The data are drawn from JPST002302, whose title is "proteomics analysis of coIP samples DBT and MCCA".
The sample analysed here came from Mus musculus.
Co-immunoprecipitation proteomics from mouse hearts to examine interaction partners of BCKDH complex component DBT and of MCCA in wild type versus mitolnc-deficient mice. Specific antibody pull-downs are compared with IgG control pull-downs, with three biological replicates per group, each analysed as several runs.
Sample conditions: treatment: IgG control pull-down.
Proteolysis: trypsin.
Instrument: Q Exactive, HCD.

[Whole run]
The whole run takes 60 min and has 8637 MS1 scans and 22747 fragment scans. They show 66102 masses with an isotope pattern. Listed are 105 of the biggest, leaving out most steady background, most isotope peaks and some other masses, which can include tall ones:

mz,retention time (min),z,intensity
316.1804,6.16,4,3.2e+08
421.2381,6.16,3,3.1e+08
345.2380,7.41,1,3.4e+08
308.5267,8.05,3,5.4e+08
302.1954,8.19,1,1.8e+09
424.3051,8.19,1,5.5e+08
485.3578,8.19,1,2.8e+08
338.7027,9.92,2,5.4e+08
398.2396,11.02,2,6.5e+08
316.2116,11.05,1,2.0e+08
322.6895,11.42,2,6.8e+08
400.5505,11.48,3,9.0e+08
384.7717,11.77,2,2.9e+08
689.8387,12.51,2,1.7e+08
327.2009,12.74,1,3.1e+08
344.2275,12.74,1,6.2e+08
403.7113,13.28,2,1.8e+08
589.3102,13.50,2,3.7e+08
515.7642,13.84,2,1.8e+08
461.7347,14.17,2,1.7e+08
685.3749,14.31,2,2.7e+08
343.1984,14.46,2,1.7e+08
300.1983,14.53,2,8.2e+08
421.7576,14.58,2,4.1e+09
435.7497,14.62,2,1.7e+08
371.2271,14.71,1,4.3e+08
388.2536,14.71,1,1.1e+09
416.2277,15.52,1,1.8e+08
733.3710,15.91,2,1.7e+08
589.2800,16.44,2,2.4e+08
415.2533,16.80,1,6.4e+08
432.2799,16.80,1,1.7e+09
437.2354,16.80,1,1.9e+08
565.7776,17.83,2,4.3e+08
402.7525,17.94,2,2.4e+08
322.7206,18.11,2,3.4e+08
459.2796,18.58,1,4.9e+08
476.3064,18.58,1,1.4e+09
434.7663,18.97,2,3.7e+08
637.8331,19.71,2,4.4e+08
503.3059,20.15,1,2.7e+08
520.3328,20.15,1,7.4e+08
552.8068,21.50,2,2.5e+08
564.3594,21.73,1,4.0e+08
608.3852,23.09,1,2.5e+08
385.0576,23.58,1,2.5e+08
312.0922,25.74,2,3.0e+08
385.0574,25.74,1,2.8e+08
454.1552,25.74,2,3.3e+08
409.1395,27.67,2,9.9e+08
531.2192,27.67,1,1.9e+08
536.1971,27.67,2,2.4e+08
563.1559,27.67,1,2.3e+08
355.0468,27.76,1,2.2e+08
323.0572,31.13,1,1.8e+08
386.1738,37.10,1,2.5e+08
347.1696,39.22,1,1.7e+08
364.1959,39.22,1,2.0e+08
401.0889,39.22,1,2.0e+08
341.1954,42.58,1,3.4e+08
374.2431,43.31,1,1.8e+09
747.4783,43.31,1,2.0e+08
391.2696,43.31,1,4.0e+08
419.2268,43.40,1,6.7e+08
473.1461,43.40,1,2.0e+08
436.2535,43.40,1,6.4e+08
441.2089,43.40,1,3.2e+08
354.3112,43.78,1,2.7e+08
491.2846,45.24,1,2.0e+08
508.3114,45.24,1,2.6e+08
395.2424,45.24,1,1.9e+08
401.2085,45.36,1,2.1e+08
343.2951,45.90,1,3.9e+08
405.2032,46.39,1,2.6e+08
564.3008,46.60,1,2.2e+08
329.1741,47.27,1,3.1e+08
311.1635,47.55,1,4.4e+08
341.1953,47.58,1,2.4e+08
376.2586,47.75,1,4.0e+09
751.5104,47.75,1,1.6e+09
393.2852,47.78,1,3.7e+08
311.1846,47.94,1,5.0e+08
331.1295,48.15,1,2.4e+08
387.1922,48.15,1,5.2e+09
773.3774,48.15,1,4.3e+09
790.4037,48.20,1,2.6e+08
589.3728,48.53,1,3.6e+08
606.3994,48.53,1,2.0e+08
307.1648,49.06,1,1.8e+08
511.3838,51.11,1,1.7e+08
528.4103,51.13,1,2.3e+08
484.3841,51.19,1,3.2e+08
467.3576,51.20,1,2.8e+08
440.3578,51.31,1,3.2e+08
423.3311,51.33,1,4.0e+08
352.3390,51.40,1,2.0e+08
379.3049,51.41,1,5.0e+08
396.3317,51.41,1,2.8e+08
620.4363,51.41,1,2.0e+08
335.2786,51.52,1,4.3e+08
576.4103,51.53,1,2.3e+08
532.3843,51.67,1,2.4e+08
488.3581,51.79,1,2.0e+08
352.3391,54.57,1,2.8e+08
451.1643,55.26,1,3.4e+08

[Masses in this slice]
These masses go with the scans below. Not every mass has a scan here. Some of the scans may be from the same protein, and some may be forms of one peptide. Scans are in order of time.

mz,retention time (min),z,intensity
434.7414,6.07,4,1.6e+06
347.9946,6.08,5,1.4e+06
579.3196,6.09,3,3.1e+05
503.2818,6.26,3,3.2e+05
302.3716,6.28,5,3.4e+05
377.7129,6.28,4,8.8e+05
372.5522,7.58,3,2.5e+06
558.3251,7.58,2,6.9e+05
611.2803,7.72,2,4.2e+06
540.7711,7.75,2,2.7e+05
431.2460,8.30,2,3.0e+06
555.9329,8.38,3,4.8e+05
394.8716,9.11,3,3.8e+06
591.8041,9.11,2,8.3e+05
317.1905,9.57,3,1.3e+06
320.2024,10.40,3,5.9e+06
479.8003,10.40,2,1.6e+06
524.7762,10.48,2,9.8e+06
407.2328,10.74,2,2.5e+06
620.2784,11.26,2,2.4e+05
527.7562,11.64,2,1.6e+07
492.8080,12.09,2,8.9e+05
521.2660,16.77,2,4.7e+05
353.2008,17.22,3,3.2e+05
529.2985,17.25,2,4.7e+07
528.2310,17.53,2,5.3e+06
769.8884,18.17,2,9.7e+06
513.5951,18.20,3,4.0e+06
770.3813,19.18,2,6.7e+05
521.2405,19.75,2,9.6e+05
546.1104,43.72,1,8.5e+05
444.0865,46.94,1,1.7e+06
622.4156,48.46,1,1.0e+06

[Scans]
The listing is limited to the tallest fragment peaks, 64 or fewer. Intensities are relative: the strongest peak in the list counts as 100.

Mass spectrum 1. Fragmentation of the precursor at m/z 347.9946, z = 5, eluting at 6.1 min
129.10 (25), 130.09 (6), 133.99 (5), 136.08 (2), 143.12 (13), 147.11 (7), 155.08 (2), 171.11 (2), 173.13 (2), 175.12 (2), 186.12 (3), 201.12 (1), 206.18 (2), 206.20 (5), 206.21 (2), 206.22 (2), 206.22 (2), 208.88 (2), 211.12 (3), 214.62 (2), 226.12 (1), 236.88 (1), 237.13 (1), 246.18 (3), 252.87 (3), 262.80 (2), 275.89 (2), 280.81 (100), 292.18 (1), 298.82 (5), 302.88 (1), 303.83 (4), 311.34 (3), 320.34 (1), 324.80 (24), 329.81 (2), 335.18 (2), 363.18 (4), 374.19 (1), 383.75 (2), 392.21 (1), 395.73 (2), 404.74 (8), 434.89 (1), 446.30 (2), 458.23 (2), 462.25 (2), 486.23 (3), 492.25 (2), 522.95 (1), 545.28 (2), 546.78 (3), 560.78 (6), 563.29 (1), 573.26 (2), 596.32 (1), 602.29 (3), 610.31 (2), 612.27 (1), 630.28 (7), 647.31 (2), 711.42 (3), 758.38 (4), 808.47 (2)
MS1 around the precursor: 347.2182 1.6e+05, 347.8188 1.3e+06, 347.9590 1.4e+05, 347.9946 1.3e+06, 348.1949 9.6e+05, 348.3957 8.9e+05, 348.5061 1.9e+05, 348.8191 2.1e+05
Peptide call: AVAREESGKPGAHVTVK (90%)
Source protein: Heterogeneous nuclear ribonucleoproteins A2/B1 (Hnrnpa2b1, O88569)
Peak labels: y1 (147.11) | y2 (246.18) | y4 (446.30) | y5²⁺ (292.18) | y7 (711.42) | y8 (808.47) | y8²⁺ (404.74) | b2 (171.11) | y1-H2O (129.10) | y1-NH3 (130.09) | y8-H2O²⁺ (395.73) | a2 (143.12)

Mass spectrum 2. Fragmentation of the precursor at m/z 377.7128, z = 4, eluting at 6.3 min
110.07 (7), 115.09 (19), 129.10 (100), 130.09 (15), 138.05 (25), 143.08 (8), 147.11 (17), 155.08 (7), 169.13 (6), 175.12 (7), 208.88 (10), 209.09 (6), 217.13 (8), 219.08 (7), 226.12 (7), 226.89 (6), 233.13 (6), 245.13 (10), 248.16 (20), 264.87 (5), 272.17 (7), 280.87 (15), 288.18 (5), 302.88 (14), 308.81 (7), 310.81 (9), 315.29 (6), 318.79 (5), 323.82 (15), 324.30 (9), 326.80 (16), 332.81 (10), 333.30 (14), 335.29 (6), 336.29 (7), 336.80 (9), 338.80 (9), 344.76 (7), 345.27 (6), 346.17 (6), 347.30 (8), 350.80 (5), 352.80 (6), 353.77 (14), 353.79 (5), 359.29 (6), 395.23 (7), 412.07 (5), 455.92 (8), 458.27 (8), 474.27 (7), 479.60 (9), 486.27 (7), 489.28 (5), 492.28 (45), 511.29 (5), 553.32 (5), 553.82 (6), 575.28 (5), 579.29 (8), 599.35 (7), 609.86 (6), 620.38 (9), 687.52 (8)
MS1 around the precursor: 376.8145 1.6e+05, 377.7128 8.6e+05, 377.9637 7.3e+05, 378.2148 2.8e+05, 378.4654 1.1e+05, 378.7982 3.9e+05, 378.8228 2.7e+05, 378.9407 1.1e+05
Peptide call: AAM[Oxidation]LKDNKKPFTK (99%)
Source protein: Short-chain specific acyl-CoA dehydrogenase, mitochondrial (Acads, Q07417)
Peak labels: y1 (147.11) | y2 (248.16) | y3 (395.23) | y4 (492.28) | y5 (620.38) | y7³⁺ (288.18) | y8²⁺ (489.28) | y9²⁺ (553.32) | y10²⁺ (609.86) | y11³⁺ (455.92) | y12³⁺ (479.60) | b2 (143.08) | y1-H2O (129.10) | y1-NH3 (130.09) | y4-H2O (474.27) | b3-CH4SO (226.12) | a2 (115.09) | internal PFT (346.17) | internal KDNK (486.27) | y9²⁺ isotope (553.82)

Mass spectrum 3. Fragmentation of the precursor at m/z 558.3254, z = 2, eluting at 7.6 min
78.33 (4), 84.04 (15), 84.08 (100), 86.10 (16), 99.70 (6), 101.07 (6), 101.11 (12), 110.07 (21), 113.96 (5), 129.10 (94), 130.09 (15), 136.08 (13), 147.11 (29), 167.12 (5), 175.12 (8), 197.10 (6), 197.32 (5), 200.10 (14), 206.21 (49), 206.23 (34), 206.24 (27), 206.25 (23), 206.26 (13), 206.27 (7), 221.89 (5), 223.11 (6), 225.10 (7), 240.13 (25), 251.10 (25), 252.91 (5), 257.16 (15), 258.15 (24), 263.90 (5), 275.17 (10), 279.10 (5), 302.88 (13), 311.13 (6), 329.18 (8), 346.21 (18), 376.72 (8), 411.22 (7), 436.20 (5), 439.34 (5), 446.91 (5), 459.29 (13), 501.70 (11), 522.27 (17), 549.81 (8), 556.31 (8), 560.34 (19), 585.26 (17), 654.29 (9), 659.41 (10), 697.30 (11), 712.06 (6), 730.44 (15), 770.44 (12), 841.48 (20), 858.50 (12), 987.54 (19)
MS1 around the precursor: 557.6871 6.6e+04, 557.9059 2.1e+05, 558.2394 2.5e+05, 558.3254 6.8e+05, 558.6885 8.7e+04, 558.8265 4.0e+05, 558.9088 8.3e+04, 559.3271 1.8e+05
Peptide call: KEQAVTLAQK (99%)
Source protein: Succinate--CoA ligase [ADP-forming] subunit beta, mitochondrial (Sucla2, Q9Z2I9)
Peak labels: y1 (147.11) | y2 (275.17) | y3 (346.21) | y4 (459.29) | y5 (560.34) | y6 (659.41) | y7 (730.44) | y8 (858.50) | y9 (987.54) | b2 (258.15) | b5 (556.31) | b6²⁺ (329.18) | b7 (770.44) | b8 (841.48) | y1-H2O (129.10) | y1-NH3 (130.09) | y2-H2O (257.16) | b2-H2O (240.13) | b7-H2O²⁺ (376.72) | a1 (101.11) | precursor-NH3²⁺ (549.81) | imm E-H2O (84.04) | imm K-NH3 (84.08) | imm L/I (86.10) | imm Q (101.07)

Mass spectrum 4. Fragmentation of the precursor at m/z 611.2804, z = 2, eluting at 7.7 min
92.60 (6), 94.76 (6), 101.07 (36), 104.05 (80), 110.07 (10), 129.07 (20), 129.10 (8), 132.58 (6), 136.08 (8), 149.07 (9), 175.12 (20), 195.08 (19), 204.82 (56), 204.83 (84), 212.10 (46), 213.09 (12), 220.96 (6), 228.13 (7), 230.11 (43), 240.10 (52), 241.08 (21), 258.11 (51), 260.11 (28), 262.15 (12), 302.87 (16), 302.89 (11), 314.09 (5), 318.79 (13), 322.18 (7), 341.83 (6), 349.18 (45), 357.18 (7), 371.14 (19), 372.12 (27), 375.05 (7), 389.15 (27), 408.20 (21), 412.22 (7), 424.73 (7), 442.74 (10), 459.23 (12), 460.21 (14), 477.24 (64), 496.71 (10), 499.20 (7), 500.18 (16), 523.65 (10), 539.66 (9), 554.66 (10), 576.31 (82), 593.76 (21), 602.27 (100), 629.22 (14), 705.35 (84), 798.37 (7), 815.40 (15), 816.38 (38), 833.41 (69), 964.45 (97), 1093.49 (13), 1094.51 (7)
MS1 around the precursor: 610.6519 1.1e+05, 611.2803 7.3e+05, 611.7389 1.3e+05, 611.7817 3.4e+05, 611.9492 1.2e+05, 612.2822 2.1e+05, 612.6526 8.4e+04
Peptide call: QEMQEVQSSR (99%)
Source protein: Heterogeneous nuclear ribonucleoproteins A2/B1 (Hnrnpa2b1, O88569)
Peak labels: y1 (175.12) | y2 (262.15) | y3 (349.18) | y4 (477.24) | y5 (576.31) | y6 (705.35) | y7 (833.41) | y8 (964.45) | y9 (1093.49) | b2 (258.11) | b3 (389.15) | y4-H2O (459.23) | y4-NH3 (460.21) | y7-H2O (815.40) | y7-NH3 (816.38) | y7-H2O²⁺ (408.20) | b2-H2O (240.10) | b2-NH3 (241.08) | b3-H2O (371.14) | b3-NH3 (372.12) | b4-H2O (499.20) | b4-NH3 (500.18) | b5-NH3 (629.22) | a1 (101.07) | a2 (230.11) | precursor-H2O²⁺ (602.27) | internal VQ (228.13) | internal MQ (260.11) | internal QEV (357.18) | imm M (104.05)

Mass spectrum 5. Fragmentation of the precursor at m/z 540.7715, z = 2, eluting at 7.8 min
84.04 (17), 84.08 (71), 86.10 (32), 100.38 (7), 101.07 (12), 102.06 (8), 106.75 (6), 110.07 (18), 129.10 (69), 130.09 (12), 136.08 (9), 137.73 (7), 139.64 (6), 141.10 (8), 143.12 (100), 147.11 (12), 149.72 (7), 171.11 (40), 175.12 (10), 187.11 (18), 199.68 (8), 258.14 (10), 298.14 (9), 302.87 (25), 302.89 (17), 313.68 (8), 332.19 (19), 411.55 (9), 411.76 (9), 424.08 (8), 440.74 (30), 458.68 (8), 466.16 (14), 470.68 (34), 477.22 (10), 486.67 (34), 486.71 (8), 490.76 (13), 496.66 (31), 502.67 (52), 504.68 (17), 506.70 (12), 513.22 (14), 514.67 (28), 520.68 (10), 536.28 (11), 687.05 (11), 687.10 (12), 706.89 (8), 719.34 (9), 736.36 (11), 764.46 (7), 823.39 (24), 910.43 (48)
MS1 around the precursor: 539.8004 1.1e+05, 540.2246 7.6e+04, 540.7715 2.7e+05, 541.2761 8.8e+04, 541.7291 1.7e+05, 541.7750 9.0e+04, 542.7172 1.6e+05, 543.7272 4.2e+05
Peptide call: AVSSQM[Dioxidation]IGQK (85%)
Source protein: Succinate--CoA ligase [ADP-forming] subunit beta, mitochondrial (Sucla2, Q9Z2I9)
Peak labels: y1 (147.11) | y3 (332.19) | y6 (736.36) | y7 (823.39) | y8 (910.43) | b2 (171.11) | b3 (258.14) | y1-H2O (129.10) | y1-NH3 (130.09) | y6-NH3 (719.34) | a2 (143.12) | internal SSQM[Dioxidation] (466.16) | imm Q-NH3 (84.04) | imm K-NH3 (84.08) | imm L/I (86.10) | imm Q (101.07)

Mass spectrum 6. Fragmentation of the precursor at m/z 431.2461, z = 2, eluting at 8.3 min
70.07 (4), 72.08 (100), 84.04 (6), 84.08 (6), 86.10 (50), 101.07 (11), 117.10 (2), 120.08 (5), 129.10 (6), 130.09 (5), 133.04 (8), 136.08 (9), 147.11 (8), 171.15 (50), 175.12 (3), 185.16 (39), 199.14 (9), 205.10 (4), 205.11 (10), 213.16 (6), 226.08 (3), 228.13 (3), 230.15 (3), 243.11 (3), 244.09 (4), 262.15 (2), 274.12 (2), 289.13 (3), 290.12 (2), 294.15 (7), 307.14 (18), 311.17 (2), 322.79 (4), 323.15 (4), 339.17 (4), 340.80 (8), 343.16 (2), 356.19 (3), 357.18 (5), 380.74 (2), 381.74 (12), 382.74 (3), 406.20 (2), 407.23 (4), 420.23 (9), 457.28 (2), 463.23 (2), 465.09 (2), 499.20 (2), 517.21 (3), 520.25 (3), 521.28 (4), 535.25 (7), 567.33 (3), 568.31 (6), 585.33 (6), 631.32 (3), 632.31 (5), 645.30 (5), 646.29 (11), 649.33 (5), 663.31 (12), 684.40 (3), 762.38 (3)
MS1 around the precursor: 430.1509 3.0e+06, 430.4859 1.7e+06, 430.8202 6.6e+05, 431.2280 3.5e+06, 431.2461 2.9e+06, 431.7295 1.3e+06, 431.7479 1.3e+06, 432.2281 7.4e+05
Peptide call: LVQNIM[Oxidation]K (99%)
Source protein: Cysteine desulfurase (Nfs1, Q9Z1J3)
Peak labels: y1 (147.11) | y2 (294.15) | y3 (407.23) | y4 (521.28) | y5 (649.33) | b2 (213.16) | y1-H2O (129.10) | y1-NH3 (130.09) | y2-CH4SO (230.15) | y4-CH4SO (457.28) | y5-CH4SO (585.33) | y5-NH3 (632.31) | y6-CH4SO (684.40) | a2 (185.16) | internal VQ (228.13) | internal QN (243.11) | internal QNI (356.19) | imm V (72.08) | imm Q-NH3 (84.04) | imm K-NH3 (84.08) | imm L/I (86.10) | imm Q (101.07)
Probably mixed in: VVQDLC[Carbamidomethyl]K [z=2] - b2 (199.14) | y2 (307.14) | y3 (420.23) | y4 (535.25) | y5 (663.31) | y6 (762.38)

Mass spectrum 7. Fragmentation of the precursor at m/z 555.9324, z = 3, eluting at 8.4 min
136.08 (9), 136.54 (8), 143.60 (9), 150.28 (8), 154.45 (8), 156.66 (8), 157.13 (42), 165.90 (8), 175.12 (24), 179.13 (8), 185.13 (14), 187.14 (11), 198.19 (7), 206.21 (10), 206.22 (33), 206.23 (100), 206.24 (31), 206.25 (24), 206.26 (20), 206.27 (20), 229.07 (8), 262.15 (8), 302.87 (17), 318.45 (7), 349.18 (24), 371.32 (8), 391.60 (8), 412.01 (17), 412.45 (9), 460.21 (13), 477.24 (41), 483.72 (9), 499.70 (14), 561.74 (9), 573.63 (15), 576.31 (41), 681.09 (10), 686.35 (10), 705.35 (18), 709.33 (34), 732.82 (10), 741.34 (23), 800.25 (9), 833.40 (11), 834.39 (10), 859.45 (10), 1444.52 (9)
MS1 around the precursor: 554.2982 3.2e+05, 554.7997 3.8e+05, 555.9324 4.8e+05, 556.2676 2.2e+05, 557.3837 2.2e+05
Compared with scan 4, this peptide measures about 444.23 Da heavier. Shared peaks include scan 4's y1, y2, y3, y4, y5 and y6.
Peptide call: ALSRQ[Deamidated]EM[Oxidation]QEVQSSR (90%); or ALSRQEM[Oxidation]Q[Deamidated]EVQSSR (5%)
Same sequence; the site is what is uncertain.
Source protein: Heterogeneous nuclear ribonucleoproteins A2/B1 (Hnrnpa2b1, O88569)
Peak labels, taking the likeliest candidate: y1 (175.12) | y2 (262.15) | y3 (349.18) | y4 (477.24) | y5 (576.31) | y6 (705.35) | y12²⁺ (741.34) | b2 (185.13) | b6 (686.35) | y4-NH3 (460.21) | y12-CH4SO²⁺ (709.33) | y12-NH3²⁺ (732.82) | a2 (157.13) | precursor²⁺ (833.40)

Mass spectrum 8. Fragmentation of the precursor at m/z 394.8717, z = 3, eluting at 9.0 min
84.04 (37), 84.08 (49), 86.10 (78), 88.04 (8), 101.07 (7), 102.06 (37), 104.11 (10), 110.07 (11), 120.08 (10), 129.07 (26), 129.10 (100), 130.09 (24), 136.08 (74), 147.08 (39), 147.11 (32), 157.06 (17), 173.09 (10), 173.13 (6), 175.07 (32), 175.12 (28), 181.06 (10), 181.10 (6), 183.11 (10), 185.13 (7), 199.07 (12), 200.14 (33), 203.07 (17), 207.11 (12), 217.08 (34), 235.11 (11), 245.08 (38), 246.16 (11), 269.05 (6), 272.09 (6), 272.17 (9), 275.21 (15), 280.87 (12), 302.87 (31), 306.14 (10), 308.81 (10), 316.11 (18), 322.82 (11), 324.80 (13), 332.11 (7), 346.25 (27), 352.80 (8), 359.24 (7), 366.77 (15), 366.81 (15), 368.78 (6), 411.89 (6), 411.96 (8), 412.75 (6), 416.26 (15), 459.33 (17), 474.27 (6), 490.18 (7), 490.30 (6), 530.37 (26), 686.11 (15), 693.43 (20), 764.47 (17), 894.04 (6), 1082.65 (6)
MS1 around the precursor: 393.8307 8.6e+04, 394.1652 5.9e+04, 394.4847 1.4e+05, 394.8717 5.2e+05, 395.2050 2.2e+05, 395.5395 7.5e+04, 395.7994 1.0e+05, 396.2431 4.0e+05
Peptide call: SSDEAYAIAKK (99%)
Source protein: Succinate--CoA ligase [ADP-forming] subunit beta, mitochondrial (Sucla2, Q9Z2I9)
Peak labels: y1 (147.11) | y2 (275.21) | y3 (346.25) | y4 (459.33) | y5 (530.37) | y6 (693.43) | y7 (764.47) | b2 (175.07) | b5 (490.18) | y1-H2O (129.10) | y1-NH3 (130.09) | b2-H2O (157.06) | b3-H2O (272.09) | a2 (147.08) | internal AYA (306.14) | internal DEA (316.11) | internal SDE (332.11) | imm E-H2O (84.04) | imm K-NH3 (84.08) | imm L/I (86.10) | imm D (88.04) | imm E (102.06) | imm Y (136.08)

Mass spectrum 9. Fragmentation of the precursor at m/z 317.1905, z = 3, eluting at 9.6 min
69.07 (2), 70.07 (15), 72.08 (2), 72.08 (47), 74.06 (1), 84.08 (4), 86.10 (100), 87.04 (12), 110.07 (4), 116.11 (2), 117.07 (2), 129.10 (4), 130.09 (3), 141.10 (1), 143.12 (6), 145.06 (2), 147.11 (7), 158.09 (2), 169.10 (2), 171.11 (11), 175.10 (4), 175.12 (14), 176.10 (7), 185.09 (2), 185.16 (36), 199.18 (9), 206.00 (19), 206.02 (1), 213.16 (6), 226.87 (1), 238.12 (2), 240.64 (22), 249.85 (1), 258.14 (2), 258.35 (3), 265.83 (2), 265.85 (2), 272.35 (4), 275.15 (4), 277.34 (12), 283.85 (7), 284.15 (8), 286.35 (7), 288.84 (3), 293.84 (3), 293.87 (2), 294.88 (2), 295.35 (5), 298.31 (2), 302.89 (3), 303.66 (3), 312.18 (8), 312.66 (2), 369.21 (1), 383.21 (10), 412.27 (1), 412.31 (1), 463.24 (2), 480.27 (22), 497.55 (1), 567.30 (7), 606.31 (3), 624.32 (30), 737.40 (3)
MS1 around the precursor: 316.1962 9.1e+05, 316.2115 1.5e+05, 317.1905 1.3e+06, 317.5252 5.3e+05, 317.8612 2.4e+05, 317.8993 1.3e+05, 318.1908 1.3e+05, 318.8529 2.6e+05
Peptide call: VILGSPAHR (99%)
Source protein: Serine protease HTRA2, mitochondrial (Htra2, Q9JIY5)
Peak labels: y1 (175.12) | y2 (312.18) | y3 (383.21) | y4 (480.27) | y4²⁺ (240.64) | y5 (567.30) | y5²⁺ (284.15) | y6 (624.32) | y6²⁺ (312.66) | y7 (737.40) | y7²⁺ (369.21) | b2 (213.16) | y1-NH3 (158.09) | y4-NH3 (463.24) | y5-H2O²⁺ (275.15) | y6-H2O (606.31) | y6-H2O²⁺ (303.66) | a2 (185.16) | internal GS-CO (117.07) | internal PA-CO (141.10) | internal LG-CO (143.12) | internal GS (145.06) | internal PA (169.10) | internal LG (171.11) | internal SP (185.09) | internal LGS (258.14) | imm P (70.07) | imm V (72.08) | imm L/I (86.10) | imm H (110.07)

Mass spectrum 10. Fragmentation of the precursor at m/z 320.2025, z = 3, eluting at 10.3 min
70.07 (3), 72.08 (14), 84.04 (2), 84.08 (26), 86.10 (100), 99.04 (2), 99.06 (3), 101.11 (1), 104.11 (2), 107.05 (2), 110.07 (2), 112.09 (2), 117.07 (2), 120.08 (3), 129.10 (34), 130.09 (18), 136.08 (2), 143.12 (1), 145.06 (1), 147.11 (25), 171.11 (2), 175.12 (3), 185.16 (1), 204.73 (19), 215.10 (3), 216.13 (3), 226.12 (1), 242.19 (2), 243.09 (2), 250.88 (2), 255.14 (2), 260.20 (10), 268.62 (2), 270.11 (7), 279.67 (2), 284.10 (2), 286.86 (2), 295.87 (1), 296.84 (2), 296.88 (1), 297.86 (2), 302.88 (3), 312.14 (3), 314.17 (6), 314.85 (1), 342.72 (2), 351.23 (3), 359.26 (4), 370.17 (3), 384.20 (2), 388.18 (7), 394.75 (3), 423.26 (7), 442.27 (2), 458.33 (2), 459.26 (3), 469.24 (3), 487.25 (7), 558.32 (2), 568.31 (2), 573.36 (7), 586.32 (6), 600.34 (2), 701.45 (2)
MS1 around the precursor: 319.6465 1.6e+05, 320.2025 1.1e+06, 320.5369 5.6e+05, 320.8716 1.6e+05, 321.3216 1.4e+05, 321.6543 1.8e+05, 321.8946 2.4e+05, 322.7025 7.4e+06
Peptide call: LGSKDVVIK (99%)
Source protein: Succinate--CoA ligase [ADP-forming] subunit beta, mitochondrial (Sucla2, Q9Z2I9)
Peak labels: y1 (147.11) | y2 (260.20) | y3 (359.26) | y4 (458.33) | y5 (573.36) | y6 (701.45) | y6²⁺ (351.23) | y7²⁺ (394.75) | y8²⁺ (423.26) | b2 (171.11) | b6 (600.34) | y1-H2O (129.10) | y1-NH3 (130.09) | y2-H2O (242.19) | y6-NH3²⁺ (342.72) | a2 (143.12) | internal GS-CO (117.07) | internal GS (145.06) | internal DV (215.10) | internal SK (216.13) | internal DVV (314.17) | internal GSKD (388.18) | internal KDVV (442.27) | imm V (72.08) | imm K-NH3 (84.08) | imm L/I (86.10) | imm K (101.11)

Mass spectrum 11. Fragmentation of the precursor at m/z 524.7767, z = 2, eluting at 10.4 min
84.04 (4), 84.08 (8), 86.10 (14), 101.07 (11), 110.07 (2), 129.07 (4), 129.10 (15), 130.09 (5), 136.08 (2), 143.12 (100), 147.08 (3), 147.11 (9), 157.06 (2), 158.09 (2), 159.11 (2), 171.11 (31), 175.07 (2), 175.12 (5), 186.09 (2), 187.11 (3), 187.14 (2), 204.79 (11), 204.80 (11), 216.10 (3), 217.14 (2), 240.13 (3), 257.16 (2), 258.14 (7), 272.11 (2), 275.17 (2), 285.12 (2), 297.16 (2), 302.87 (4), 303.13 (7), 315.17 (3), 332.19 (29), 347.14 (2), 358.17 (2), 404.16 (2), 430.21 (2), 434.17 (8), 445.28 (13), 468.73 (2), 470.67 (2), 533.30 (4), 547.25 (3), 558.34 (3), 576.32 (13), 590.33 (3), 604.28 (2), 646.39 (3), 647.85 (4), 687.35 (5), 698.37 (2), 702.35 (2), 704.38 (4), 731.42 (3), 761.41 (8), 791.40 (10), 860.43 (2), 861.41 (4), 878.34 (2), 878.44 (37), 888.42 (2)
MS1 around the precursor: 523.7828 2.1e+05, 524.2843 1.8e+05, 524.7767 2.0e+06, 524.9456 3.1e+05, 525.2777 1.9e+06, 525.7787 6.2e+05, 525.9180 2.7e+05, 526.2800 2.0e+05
Relative to scan 5, the neutral mass is about 31.99 Da lighter. The peaks in common include that scan's b2, b3, y1 and y3. Moved by the same mass: that scan's y6 to 704.38, y7 to 791.40, y8 to 878.44.
Peptide call: AVSSQMIGQK (99%)
Source protein: Succinate--CoA ligase [ADP-forming] subunit beta, mitochondrial (Sucla2, Q9Z2I9)
Peak labels: y1 (147.11) | y2 (275.17) | y3 (332.19) | y4 (445.28) | y5 (576.32) | y6 (704.38) | y7 (791.40) | y8 (878.44) | b2 (171.11) | b3 (258.14) | b6 (604.28) | y1-H2O (129.10) | y1-NH3 (130.09) | y2-H2O (257.16) | y3-NH3 (315.17) | y6-NH3 (687.35) | y8-H2O (860.43) | y8-NH3 (861.41) | b3-H2O (240.13) | a2 (143.12) | internal SS-CO (147.08) | internal SS-H2O (157.06) | internal GQ-CO (158.09) | internal VS-CO (159.11) | internal SS (175.07) | internal GQ (186.09) | internal VS (187.11) | internal SQ (216.10) | internal SSQ-H2O (285.12) | internal SSQ (303.13) | internal SQM (347.14) | internal QMIG (430.21) | internal SSQM (434.17) | imm Q-NH3 (84.04) | imm K-NH3 (84.08) | imm L/I (86.10) | imm Q (101.07)

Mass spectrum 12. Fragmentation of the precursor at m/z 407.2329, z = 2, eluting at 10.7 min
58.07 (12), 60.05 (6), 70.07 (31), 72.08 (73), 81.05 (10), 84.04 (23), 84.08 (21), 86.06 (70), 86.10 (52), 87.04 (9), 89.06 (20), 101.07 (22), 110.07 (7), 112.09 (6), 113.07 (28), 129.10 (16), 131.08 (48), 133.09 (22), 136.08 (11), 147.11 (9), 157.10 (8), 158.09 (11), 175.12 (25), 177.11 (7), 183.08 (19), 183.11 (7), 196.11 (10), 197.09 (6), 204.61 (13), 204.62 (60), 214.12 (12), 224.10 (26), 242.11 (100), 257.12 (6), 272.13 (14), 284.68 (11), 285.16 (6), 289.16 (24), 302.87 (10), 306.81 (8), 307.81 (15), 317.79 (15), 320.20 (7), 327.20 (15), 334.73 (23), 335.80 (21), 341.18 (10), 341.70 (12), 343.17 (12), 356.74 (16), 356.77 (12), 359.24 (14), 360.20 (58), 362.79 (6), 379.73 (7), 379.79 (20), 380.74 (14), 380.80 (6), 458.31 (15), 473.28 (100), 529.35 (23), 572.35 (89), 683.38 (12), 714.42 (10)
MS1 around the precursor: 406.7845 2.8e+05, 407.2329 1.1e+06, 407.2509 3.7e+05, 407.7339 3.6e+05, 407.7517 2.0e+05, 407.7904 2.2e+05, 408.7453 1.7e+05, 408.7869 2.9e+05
Peptide call: [Acetyl]-AQVLAGGR (90%)
Source protein: Succinate--CoA ligase [ADP-forming] subunit beta, mitochondrial (Sucla2, Q9Z2I9)
Peak labels: y1 (175.12) | y3 (289.16) | y4 (360.20) | y5 (473.28) | y6 (572.35) | b2 (242.11) | b3 (341.18) | y1-NH3 (158.09) | y3-NH3 (272.13) | y4-NH3 (343.17) | y7-NH3 (683.38) | b2-H2O (224.10) | a1 (86.06) | a2 (214.12) | imm V (72.08) | imm Q-NH3 (84.04) | imm L/I (86.10) | imm Q (101.07) | imm R-NH3 (112.09)

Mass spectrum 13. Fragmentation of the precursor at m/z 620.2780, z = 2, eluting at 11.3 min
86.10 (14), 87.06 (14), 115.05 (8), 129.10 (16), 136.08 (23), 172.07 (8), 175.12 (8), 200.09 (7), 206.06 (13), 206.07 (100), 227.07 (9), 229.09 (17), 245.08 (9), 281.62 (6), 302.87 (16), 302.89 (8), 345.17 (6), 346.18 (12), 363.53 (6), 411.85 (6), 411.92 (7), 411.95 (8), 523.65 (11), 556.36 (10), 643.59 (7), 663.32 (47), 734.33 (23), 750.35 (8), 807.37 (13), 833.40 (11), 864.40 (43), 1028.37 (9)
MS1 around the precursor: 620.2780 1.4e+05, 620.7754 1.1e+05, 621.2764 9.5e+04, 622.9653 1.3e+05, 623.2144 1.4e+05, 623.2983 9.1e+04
Peptide call: GGNFGGSPGYGGGR (99%)
Source protein: Heterogeneous nuclear ribonucleoproteins A2/B1 (Hnrnpa2b1, O88569)
Peak labels: y1 (175.12) | y4 (346.18) | y7 (663.32) | y8 (750.35) | y9 (807.37) | y10 (864.40) | b2 (115.05) | b3 (229.09) | a2 (87.06) | internal GGG (172.07) | imm Y (136.08)

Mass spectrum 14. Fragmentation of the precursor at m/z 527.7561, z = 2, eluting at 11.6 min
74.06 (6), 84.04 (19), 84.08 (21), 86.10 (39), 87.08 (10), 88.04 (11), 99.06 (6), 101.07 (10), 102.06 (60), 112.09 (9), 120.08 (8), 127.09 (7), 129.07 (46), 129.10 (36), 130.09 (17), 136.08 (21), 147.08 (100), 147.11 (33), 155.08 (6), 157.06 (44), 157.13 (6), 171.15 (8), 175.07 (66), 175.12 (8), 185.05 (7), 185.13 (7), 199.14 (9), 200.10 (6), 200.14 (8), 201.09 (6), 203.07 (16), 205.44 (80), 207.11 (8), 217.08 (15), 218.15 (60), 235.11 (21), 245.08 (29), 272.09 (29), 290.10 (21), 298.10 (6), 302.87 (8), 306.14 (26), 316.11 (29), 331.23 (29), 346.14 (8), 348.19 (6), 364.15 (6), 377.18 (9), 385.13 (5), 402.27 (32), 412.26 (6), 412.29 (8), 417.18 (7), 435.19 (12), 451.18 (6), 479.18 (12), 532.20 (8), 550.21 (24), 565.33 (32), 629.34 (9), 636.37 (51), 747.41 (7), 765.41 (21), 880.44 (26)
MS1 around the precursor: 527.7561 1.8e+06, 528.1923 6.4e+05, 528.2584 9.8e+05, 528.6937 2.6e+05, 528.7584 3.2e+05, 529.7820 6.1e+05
Compared with scan 8, this peptide measures about 128.10 Da lighter. Recurring here: that scan's b2 and y1. Moved by the same mass: scan 8's y3 to 218.15 (y2 here), y4 to 331.23 (y3 here), y5 to 402.27 (y4 here), y6 to 565.33 (y5 here), y7 to 636.37 (y6 here).
Peptide call: SSDEAYAIAK (99%)
Source protein: Succinate--CoA ligase [ADP-forming] subunit beta, mitochondrial (Sucla2, Q9Z2I9)
Peak labels: y1 (147.11) | y2 (218.15) | y3 (331.23) | y4 (402.27) | y5 (565.33) | y6 (636.37) | y7 (765.41) | y8 (880.44) | b2 (175.07) | b3 (290.10) | y1-H2O (129.10) | y1-NH3 (130.09) | y2-H2O (200.14) | y7-H2O (747.41) | b2-H2O (157.06) | b3-H2O (272.09) | a2 (147.08) | internal AI-CO (157.13) | internal SD-H2O (185.05) | internal AI (185.13) | internal EA (201.09) | internal SD (203.07) | internal AY-CO (207.11) | internal DE-CO (217.08) | internal AY (235.11) | internal DE (245.08) | internal DEA-H2O (298.10) | internal AYA (306.14) | internal DEA (316.11) | internal EAY-H2O (346.14) | internal YAI (348.19) | internal EAY (364.15) | internal EAYA (435.19) | internal DEAY (479.18) | imm E-H2O (84.04) | imm K-NH3 (84.08) | imm L/I (86.10) | imm D (88.04) | imm E (102.06) | imm Y (136.08)

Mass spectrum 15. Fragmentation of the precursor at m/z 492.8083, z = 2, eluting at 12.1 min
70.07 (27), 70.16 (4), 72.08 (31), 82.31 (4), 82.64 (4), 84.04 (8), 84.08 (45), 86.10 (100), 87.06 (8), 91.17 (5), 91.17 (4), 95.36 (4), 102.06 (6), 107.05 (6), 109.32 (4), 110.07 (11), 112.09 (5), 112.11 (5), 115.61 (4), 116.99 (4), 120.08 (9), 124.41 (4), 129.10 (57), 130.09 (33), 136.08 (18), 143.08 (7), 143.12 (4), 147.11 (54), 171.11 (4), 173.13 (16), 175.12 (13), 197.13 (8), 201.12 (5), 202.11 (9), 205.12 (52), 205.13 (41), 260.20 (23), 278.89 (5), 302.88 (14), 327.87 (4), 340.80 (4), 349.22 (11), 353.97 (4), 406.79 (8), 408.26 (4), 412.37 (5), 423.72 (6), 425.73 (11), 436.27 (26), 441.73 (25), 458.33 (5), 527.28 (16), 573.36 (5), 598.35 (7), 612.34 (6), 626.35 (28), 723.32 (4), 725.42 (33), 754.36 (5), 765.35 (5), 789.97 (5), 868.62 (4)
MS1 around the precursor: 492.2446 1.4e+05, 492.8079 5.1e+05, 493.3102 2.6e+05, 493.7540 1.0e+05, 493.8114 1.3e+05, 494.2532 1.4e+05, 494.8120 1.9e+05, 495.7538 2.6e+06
Against scan 10, this peptide measures about 26.02 Da heavier. Recurring here: scan 10's y1, y2, y4 and y5. Moved by the same mass: scan 10's b2 to 197.13, b6 to 626.35.
Peptide call: [Delta:H(2)C(2)]-LGSKDVVIK (60%)
Source protein: Succinate--CoA ligase [ADP-forming] subunit beta, mitochondrial (Sucla2, Q9Z2I9), if the peptide is right
Peak labels: y1 (147.11) | y2 (260.20) | y4 (458.33) | y5 (573.36) | b2 (197.13) | b5 (527.28) | b6 (626.35) | b7 (725.42) | y1-H2O (129.10) | y1-NH3 (130.09) | a1 (112.11) | a6 (598.35) | imm V (72.08) | imm K-NH3 (84.08) | imm L/I (86.10)

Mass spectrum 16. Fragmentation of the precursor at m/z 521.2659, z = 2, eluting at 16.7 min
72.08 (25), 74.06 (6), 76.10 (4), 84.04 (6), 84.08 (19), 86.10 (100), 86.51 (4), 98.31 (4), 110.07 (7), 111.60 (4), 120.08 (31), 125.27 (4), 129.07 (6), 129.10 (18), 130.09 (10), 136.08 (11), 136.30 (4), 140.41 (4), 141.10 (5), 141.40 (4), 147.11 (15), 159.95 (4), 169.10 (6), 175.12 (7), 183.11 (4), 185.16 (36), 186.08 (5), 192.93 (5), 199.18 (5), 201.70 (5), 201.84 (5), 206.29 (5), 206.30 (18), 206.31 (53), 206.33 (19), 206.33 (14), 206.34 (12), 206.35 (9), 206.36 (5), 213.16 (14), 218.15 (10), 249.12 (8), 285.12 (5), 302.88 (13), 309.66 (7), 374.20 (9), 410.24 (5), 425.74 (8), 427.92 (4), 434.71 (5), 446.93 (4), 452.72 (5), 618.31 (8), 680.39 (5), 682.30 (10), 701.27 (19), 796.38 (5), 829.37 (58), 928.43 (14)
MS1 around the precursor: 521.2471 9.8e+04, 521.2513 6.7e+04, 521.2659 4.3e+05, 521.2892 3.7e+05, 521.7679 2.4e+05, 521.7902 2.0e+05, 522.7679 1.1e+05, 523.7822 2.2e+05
Peptide call: IVFSPEEAK, carrying a sodium ion in place of a proton (+21.982 Da) at an undetermined site (90%)
Source protein: Succinate--CoA ligase [ADP-forming] subunit beta, mitochondrial (Sucla2, Q9Z2I9)
Peak labels: y1 (147.11) | y2 (218.15) | y6 (682.30) | y7 (829.37) | y8 (928.43) | b2 (213.16) | y1-H2O (129.10) | y1-NH3 (130.09) | a2 (185.16) | imm V (72.08) | imm E-H2O (84.04) | imm K-NH3 (84.08) | imm L/I (86.10) | imm F (120.08)

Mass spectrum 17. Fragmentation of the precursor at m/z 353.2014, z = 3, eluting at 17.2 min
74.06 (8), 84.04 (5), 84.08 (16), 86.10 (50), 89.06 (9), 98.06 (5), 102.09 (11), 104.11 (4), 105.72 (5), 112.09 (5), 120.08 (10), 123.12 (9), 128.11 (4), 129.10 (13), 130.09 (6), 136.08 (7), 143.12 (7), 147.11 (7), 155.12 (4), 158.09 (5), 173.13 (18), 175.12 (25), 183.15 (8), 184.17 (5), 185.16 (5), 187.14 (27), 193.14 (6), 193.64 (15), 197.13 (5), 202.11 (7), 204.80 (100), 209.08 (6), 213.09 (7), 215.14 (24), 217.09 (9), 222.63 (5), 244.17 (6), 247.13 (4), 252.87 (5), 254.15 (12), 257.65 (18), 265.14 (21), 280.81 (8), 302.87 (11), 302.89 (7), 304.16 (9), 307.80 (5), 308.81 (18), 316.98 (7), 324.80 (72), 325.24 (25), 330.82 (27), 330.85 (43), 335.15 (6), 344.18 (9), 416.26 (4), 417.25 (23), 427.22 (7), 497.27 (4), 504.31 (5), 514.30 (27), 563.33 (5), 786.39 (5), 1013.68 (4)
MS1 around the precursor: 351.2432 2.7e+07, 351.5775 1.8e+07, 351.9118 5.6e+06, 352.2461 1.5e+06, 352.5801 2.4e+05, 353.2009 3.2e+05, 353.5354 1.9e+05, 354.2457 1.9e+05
Peptide call: TLETVPLER (99%)
Source protein: Heterogeneous nuclear ribonucleoproteins A2/B1 (Hnrnpa2b1, O88569)
Peak labels: y1 (175.12) | y2 (304.16) | y3 (417.25) | y4 (514.30) | y4²⁺ (257.65) | b2 (215.14) | b3 (344.18) | y1-NH3 (158.09) | y4-NH3 (497.27) | b2-H2O (197.13) | b4-H2O (427.22) | a1 (74.06) | a2 (187.14) | imm E-H2O (84.04) | imm L/I (86.10) | imm R-NH3 (112.09)

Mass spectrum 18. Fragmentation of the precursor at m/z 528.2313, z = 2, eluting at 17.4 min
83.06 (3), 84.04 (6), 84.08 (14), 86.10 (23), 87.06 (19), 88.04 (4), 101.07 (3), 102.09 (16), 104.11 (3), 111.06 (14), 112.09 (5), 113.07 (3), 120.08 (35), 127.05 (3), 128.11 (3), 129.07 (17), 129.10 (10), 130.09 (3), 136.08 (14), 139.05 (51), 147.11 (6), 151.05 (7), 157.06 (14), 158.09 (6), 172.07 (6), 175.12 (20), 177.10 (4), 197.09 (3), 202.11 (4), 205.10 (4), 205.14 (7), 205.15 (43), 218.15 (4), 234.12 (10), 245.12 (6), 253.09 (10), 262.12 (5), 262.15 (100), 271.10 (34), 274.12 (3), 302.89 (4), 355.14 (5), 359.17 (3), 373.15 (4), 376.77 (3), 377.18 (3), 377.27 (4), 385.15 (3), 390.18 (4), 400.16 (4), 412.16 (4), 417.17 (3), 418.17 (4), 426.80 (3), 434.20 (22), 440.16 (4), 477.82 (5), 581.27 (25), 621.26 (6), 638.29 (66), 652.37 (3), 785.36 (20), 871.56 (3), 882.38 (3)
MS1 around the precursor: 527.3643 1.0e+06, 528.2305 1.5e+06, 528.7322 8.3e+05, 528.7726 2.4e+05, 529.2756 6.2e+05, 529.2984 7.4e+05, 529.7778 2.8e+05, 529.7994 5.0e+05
Peptide call: [Acetyl]-GGNFGFGDSR (85%)
Source protein: Heterogeneous nuclear ribonucleoproteins A2/B1 (Hnrnpa2b1, O88569)
Peak labels: y1 (175.12) | y2 (262.15) | y3 (377.18) | y4 (434.20) | y5 (581.27) | y6 (638.29) | y7 (785.36) | b2 (157.06) | b3 (271.10) | b4 (418.17) | y1-NH3 (158.09) | y2-NH3 (245.12) | y3-H2O (359.17) | y4-NH3 (417.17) | y6-NH3 (621.26) | y8-NH3 (882.38) | b2-H2O (139.05) | b3-H2O (253.09) | b4-H2O (400.16) | a2 (129.07) | a4 (390.18) | internal GN (172.07) | internal FG-CO (177.10) | internal FG (205.10) | internal NF-CO (234.12) | internal NF (262.12) | imm N (87.06) | imm D (88.04) | imm R-NH3 (112.09) | imm F (120.08)

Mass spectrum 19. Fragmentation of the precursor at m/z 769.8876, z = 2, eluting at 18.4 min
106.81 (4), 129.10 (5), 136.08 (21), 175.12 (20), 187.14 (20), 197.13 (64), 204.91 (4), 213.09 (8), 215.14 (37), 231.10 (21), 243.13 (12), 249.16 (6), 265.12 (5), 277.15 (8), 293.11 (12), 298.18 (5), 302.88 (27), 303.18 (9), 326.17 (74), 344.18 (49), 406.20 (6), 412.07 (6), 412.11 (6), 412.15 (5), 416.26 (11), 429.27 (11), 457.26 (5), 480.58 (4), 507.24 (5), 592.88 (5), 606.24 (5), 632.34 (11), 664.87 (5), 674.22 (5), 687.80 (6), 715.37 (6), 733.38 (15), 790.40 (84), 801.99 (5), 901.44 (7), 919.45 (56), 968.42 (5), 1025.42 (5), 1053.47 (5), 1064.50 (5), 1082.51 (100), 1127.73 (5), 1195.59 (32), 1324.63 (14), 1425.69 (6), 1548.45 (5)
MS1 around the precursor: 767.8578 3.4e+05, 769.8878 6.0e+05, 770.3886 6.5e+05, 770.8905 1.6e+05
Peptide call: ITEIYEGTSEIQR (99%)
Source protein: Short-chain specific acyl-CoA dehydrogenase, mitochondrial (Acads, Q07417)
Peak labels: y1 (175.12) | y2 (303.18) | y3 (416.26) | y5 (632.34) | y6 (733.38) | y7 (790.40) | y8 (919.45) | y9 (1082.51) | y10 (1195.59) | y11 (1324.63) | y12 (1425.69) | b2 (215.14) | b3 (344.18) | b4 (457.26) | y6-H2O (715.37) | y8-H2O (901.44) | y9-H2O (1064.50) | b2-H2O (197.13) | b3-H2O (326.17) | a2 (187.14) | a4 (429.27) | internal TE-H2O (213.09) | internal TE (231.10) | internal EI (243.13) | internal IY-CO (249.16) | internal YE-CO (265.12) | internal IY (277.15) | internal YE (293.11) | internal EIY (406.20) | internal TEIY (507.24) | imm Y (136.08)

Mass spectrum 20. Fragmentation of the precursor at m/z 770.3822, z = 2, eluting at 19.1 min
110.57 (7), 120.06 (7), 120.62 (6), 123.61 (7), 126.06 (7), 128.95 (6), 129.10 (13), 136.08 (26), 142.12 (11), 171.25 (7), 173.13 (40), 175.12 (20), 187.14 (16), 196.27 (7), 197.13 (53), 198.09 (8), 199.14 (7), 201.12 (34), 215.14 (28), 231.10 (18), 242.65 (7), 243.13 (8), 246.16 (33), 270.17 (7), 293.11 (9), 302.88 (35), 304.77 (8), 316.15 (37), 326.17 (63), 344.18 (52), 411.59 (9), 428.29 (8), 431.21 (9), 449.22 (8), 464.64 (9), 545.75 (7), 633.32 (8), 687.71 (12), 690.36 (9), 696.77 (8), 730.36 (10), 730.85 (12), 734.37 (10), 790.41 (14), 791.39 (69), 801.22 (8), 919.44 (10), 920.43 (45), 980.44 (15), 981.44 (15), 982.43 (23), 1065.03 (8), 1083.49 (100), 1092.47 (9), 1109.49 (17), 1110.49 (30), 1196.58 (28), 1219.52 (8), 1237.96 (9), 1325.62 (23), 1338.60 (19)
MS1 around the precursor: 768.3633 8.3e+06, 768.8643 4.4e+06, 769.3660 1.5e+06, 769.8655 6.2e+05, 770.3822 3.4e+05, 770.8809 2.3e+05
Against scan 19, this peptide measures about 0.99 Da heavier. The peaks in common include scan 19's b2, b3 and y1. Moved by the same mass: scan 19's y5 to 633.32, y6 to 734.37, y7 to 791.39, y8 to 920.43, y9 to 1083.49.
Peptide call: ITEIYEGTSEIQ[Deamidated]R (95%)
Source protein: Short-chain specific acyl-CoA dehydrogenase, mitochondrial (Acads, Q07417)
Peak labels: y1 (175.12) | y5 (633.32) | y6 (734.37) | y7 (791.39) | y8 (920.43) | y9 (1083.49) | y10 (1196.58) | y11 (1325.62) | b2 (215.14) | b3 (344.18) | b2-H2O (197.13) | b3-H2O (326.17) | a2 (187.14) | internal TE (231.10) | internal EI (243.13) | internal YE (293.11) | internal TSEI (431.21) | imm Y (136.08)

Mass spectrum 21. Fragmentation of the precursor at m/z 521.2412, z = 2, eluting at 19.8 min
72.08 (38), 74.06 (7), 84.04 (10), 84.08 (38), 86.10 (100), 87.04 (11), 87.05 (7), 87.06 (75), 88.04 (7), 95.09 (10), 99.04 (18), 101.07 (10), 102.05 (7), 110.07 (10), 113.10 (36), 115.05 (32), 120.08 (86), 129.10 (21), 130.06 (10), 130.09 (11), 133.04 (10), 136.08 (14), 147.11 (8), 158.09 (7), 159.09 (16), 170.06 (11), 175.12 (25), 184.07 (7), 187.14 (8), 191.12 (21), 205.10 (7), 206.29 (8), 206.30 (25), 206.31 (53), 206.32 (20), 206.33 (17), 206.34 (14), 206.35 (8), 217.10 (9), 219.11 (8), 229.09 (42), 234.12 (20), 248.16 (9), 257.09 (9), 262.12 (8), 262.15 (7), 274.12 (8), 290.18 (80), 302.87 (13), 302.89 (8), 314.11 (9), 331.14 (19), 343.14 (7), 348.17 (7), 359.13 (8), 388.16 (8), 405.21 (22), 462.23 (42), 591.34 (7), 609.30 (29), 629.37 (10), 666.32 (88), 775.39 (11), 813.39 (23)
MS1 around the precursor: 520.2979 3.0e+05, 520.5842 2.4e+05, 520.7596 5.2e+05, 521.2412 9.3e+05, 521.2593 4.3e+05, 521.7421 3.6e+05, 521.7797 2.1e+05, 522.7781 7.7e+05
Peptide call: not identified

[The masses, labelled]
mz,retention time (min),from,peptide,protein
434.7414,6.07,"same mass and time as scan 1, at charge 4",AVAREESGKPGAHVTVK,Hnrnpa2b1
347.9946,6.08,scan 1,AVAREESGKPGAHVTVK,Hnrnpa2b1
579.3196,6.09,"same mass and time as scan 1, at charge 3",AVAREESGKPGAHVTVK,Hnrnpa2b1
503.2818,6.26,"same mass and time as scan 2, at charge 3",AAM[Oxidation]LKDNKKPFTK,Acads
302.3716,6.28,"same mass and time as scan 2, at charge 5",AAM[Oxidation]LKDNKKPFTK,Acads
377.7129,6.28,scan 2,AAM[Oxidation]LKDNKKPFTK,Acads
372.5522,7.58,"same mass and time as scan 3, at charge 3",KEQAVTLAQK,Sucla2
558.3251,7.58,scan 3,KEQAVTLAQK,Sucla2
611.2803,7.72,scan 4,QEMQEVQSSR,Hnrnpa2b1
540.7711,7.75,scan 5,AVSSQM[Dioxidation]IGQK,Sucla2
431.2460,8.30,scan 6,LVQNIM[Oxidation]K,Nfs1
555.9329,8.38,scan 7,ALSRQ[Deamidated]EM[Oxidation]QEVQSSR (site uncertain),Hnrnpa2b1
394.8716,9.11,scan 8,SSDEAYAIAKK,Sucla2
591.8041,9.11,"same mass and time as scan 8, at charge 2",SSDEAYAIAKK,Sucla2
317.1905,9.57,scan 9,VILGSPAHR,Htra2
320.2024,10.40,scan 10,LGSKDVVIK,Sucla2
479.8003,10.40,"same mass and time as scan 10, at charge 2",LGSKDVVIK,Sucla2
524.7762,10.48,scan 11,AVSSQMIGQK,Sucla2
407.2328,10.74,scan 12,[Acetyl]-AQVLAGGR,Sucla2
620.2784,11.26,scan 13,GGNFGGSPGYGGGR,Hnrnpa2b1
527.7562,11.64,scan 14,SSDEAYAIAK,Sucla2
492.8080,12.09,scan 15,[Delta:H(2)C(2)]-LGSKDVVIK (uncertain),"Sucla2, if the peptide is right"
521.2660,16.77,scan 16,IVFSPEEAK with a sodium ion in place of a proton (+21.982 Da); the site is not settled,Sucla2
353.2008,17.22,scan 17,TLETVPLER,Hnrnpa2b1
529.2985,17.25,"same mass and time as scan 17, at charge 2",TLETVPLER,Hnrnpa2b1
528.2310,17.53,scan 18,[Acetyl]-GGNFGFGDSR,Hnrnpa2b1
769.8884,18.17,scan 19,ITEIYEGTSEIQR,Acads
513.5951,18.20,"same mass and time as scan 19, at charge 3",ITEIYEGTSEIQR,Acads
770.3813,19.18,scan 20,ITEIYEGTSEIQ[Deamidated]R,Acads
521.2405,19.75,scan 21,unknown,-
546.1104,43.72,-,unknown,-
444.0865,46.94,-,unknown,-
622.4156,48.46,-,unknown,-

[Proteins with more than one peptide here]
- Scans 1, 4, 7, 13, 17 and 18: 6 peptides of Heterogeneous nuclear ribonucleoproteins A2/B1 (Hnrnpa2b1, O88569). These scans cover residues 4-12, 96-112, 187-200, 204-213 and 253-266 of its 353 residues.
- Scans 2, 19 and 20: 2 peptides of Short-chain specific acyl-CoA dehydrogenase, mitochondrial (Acads, Q07417). These scans cover residues 331-343 and 387-399 of its 412 residues.
- Scans 3, 5, 8, 10, 11, 12, 14 and 16: 7 peptides of Succinate--CoA ligase [ADP-forming] subunit beta, mitochondrial (Sucla2, Q9Z2I9). These scans cover residues 79-106, 121-139 and 216-225 of its 463 residues. Scan 15 may belong here too.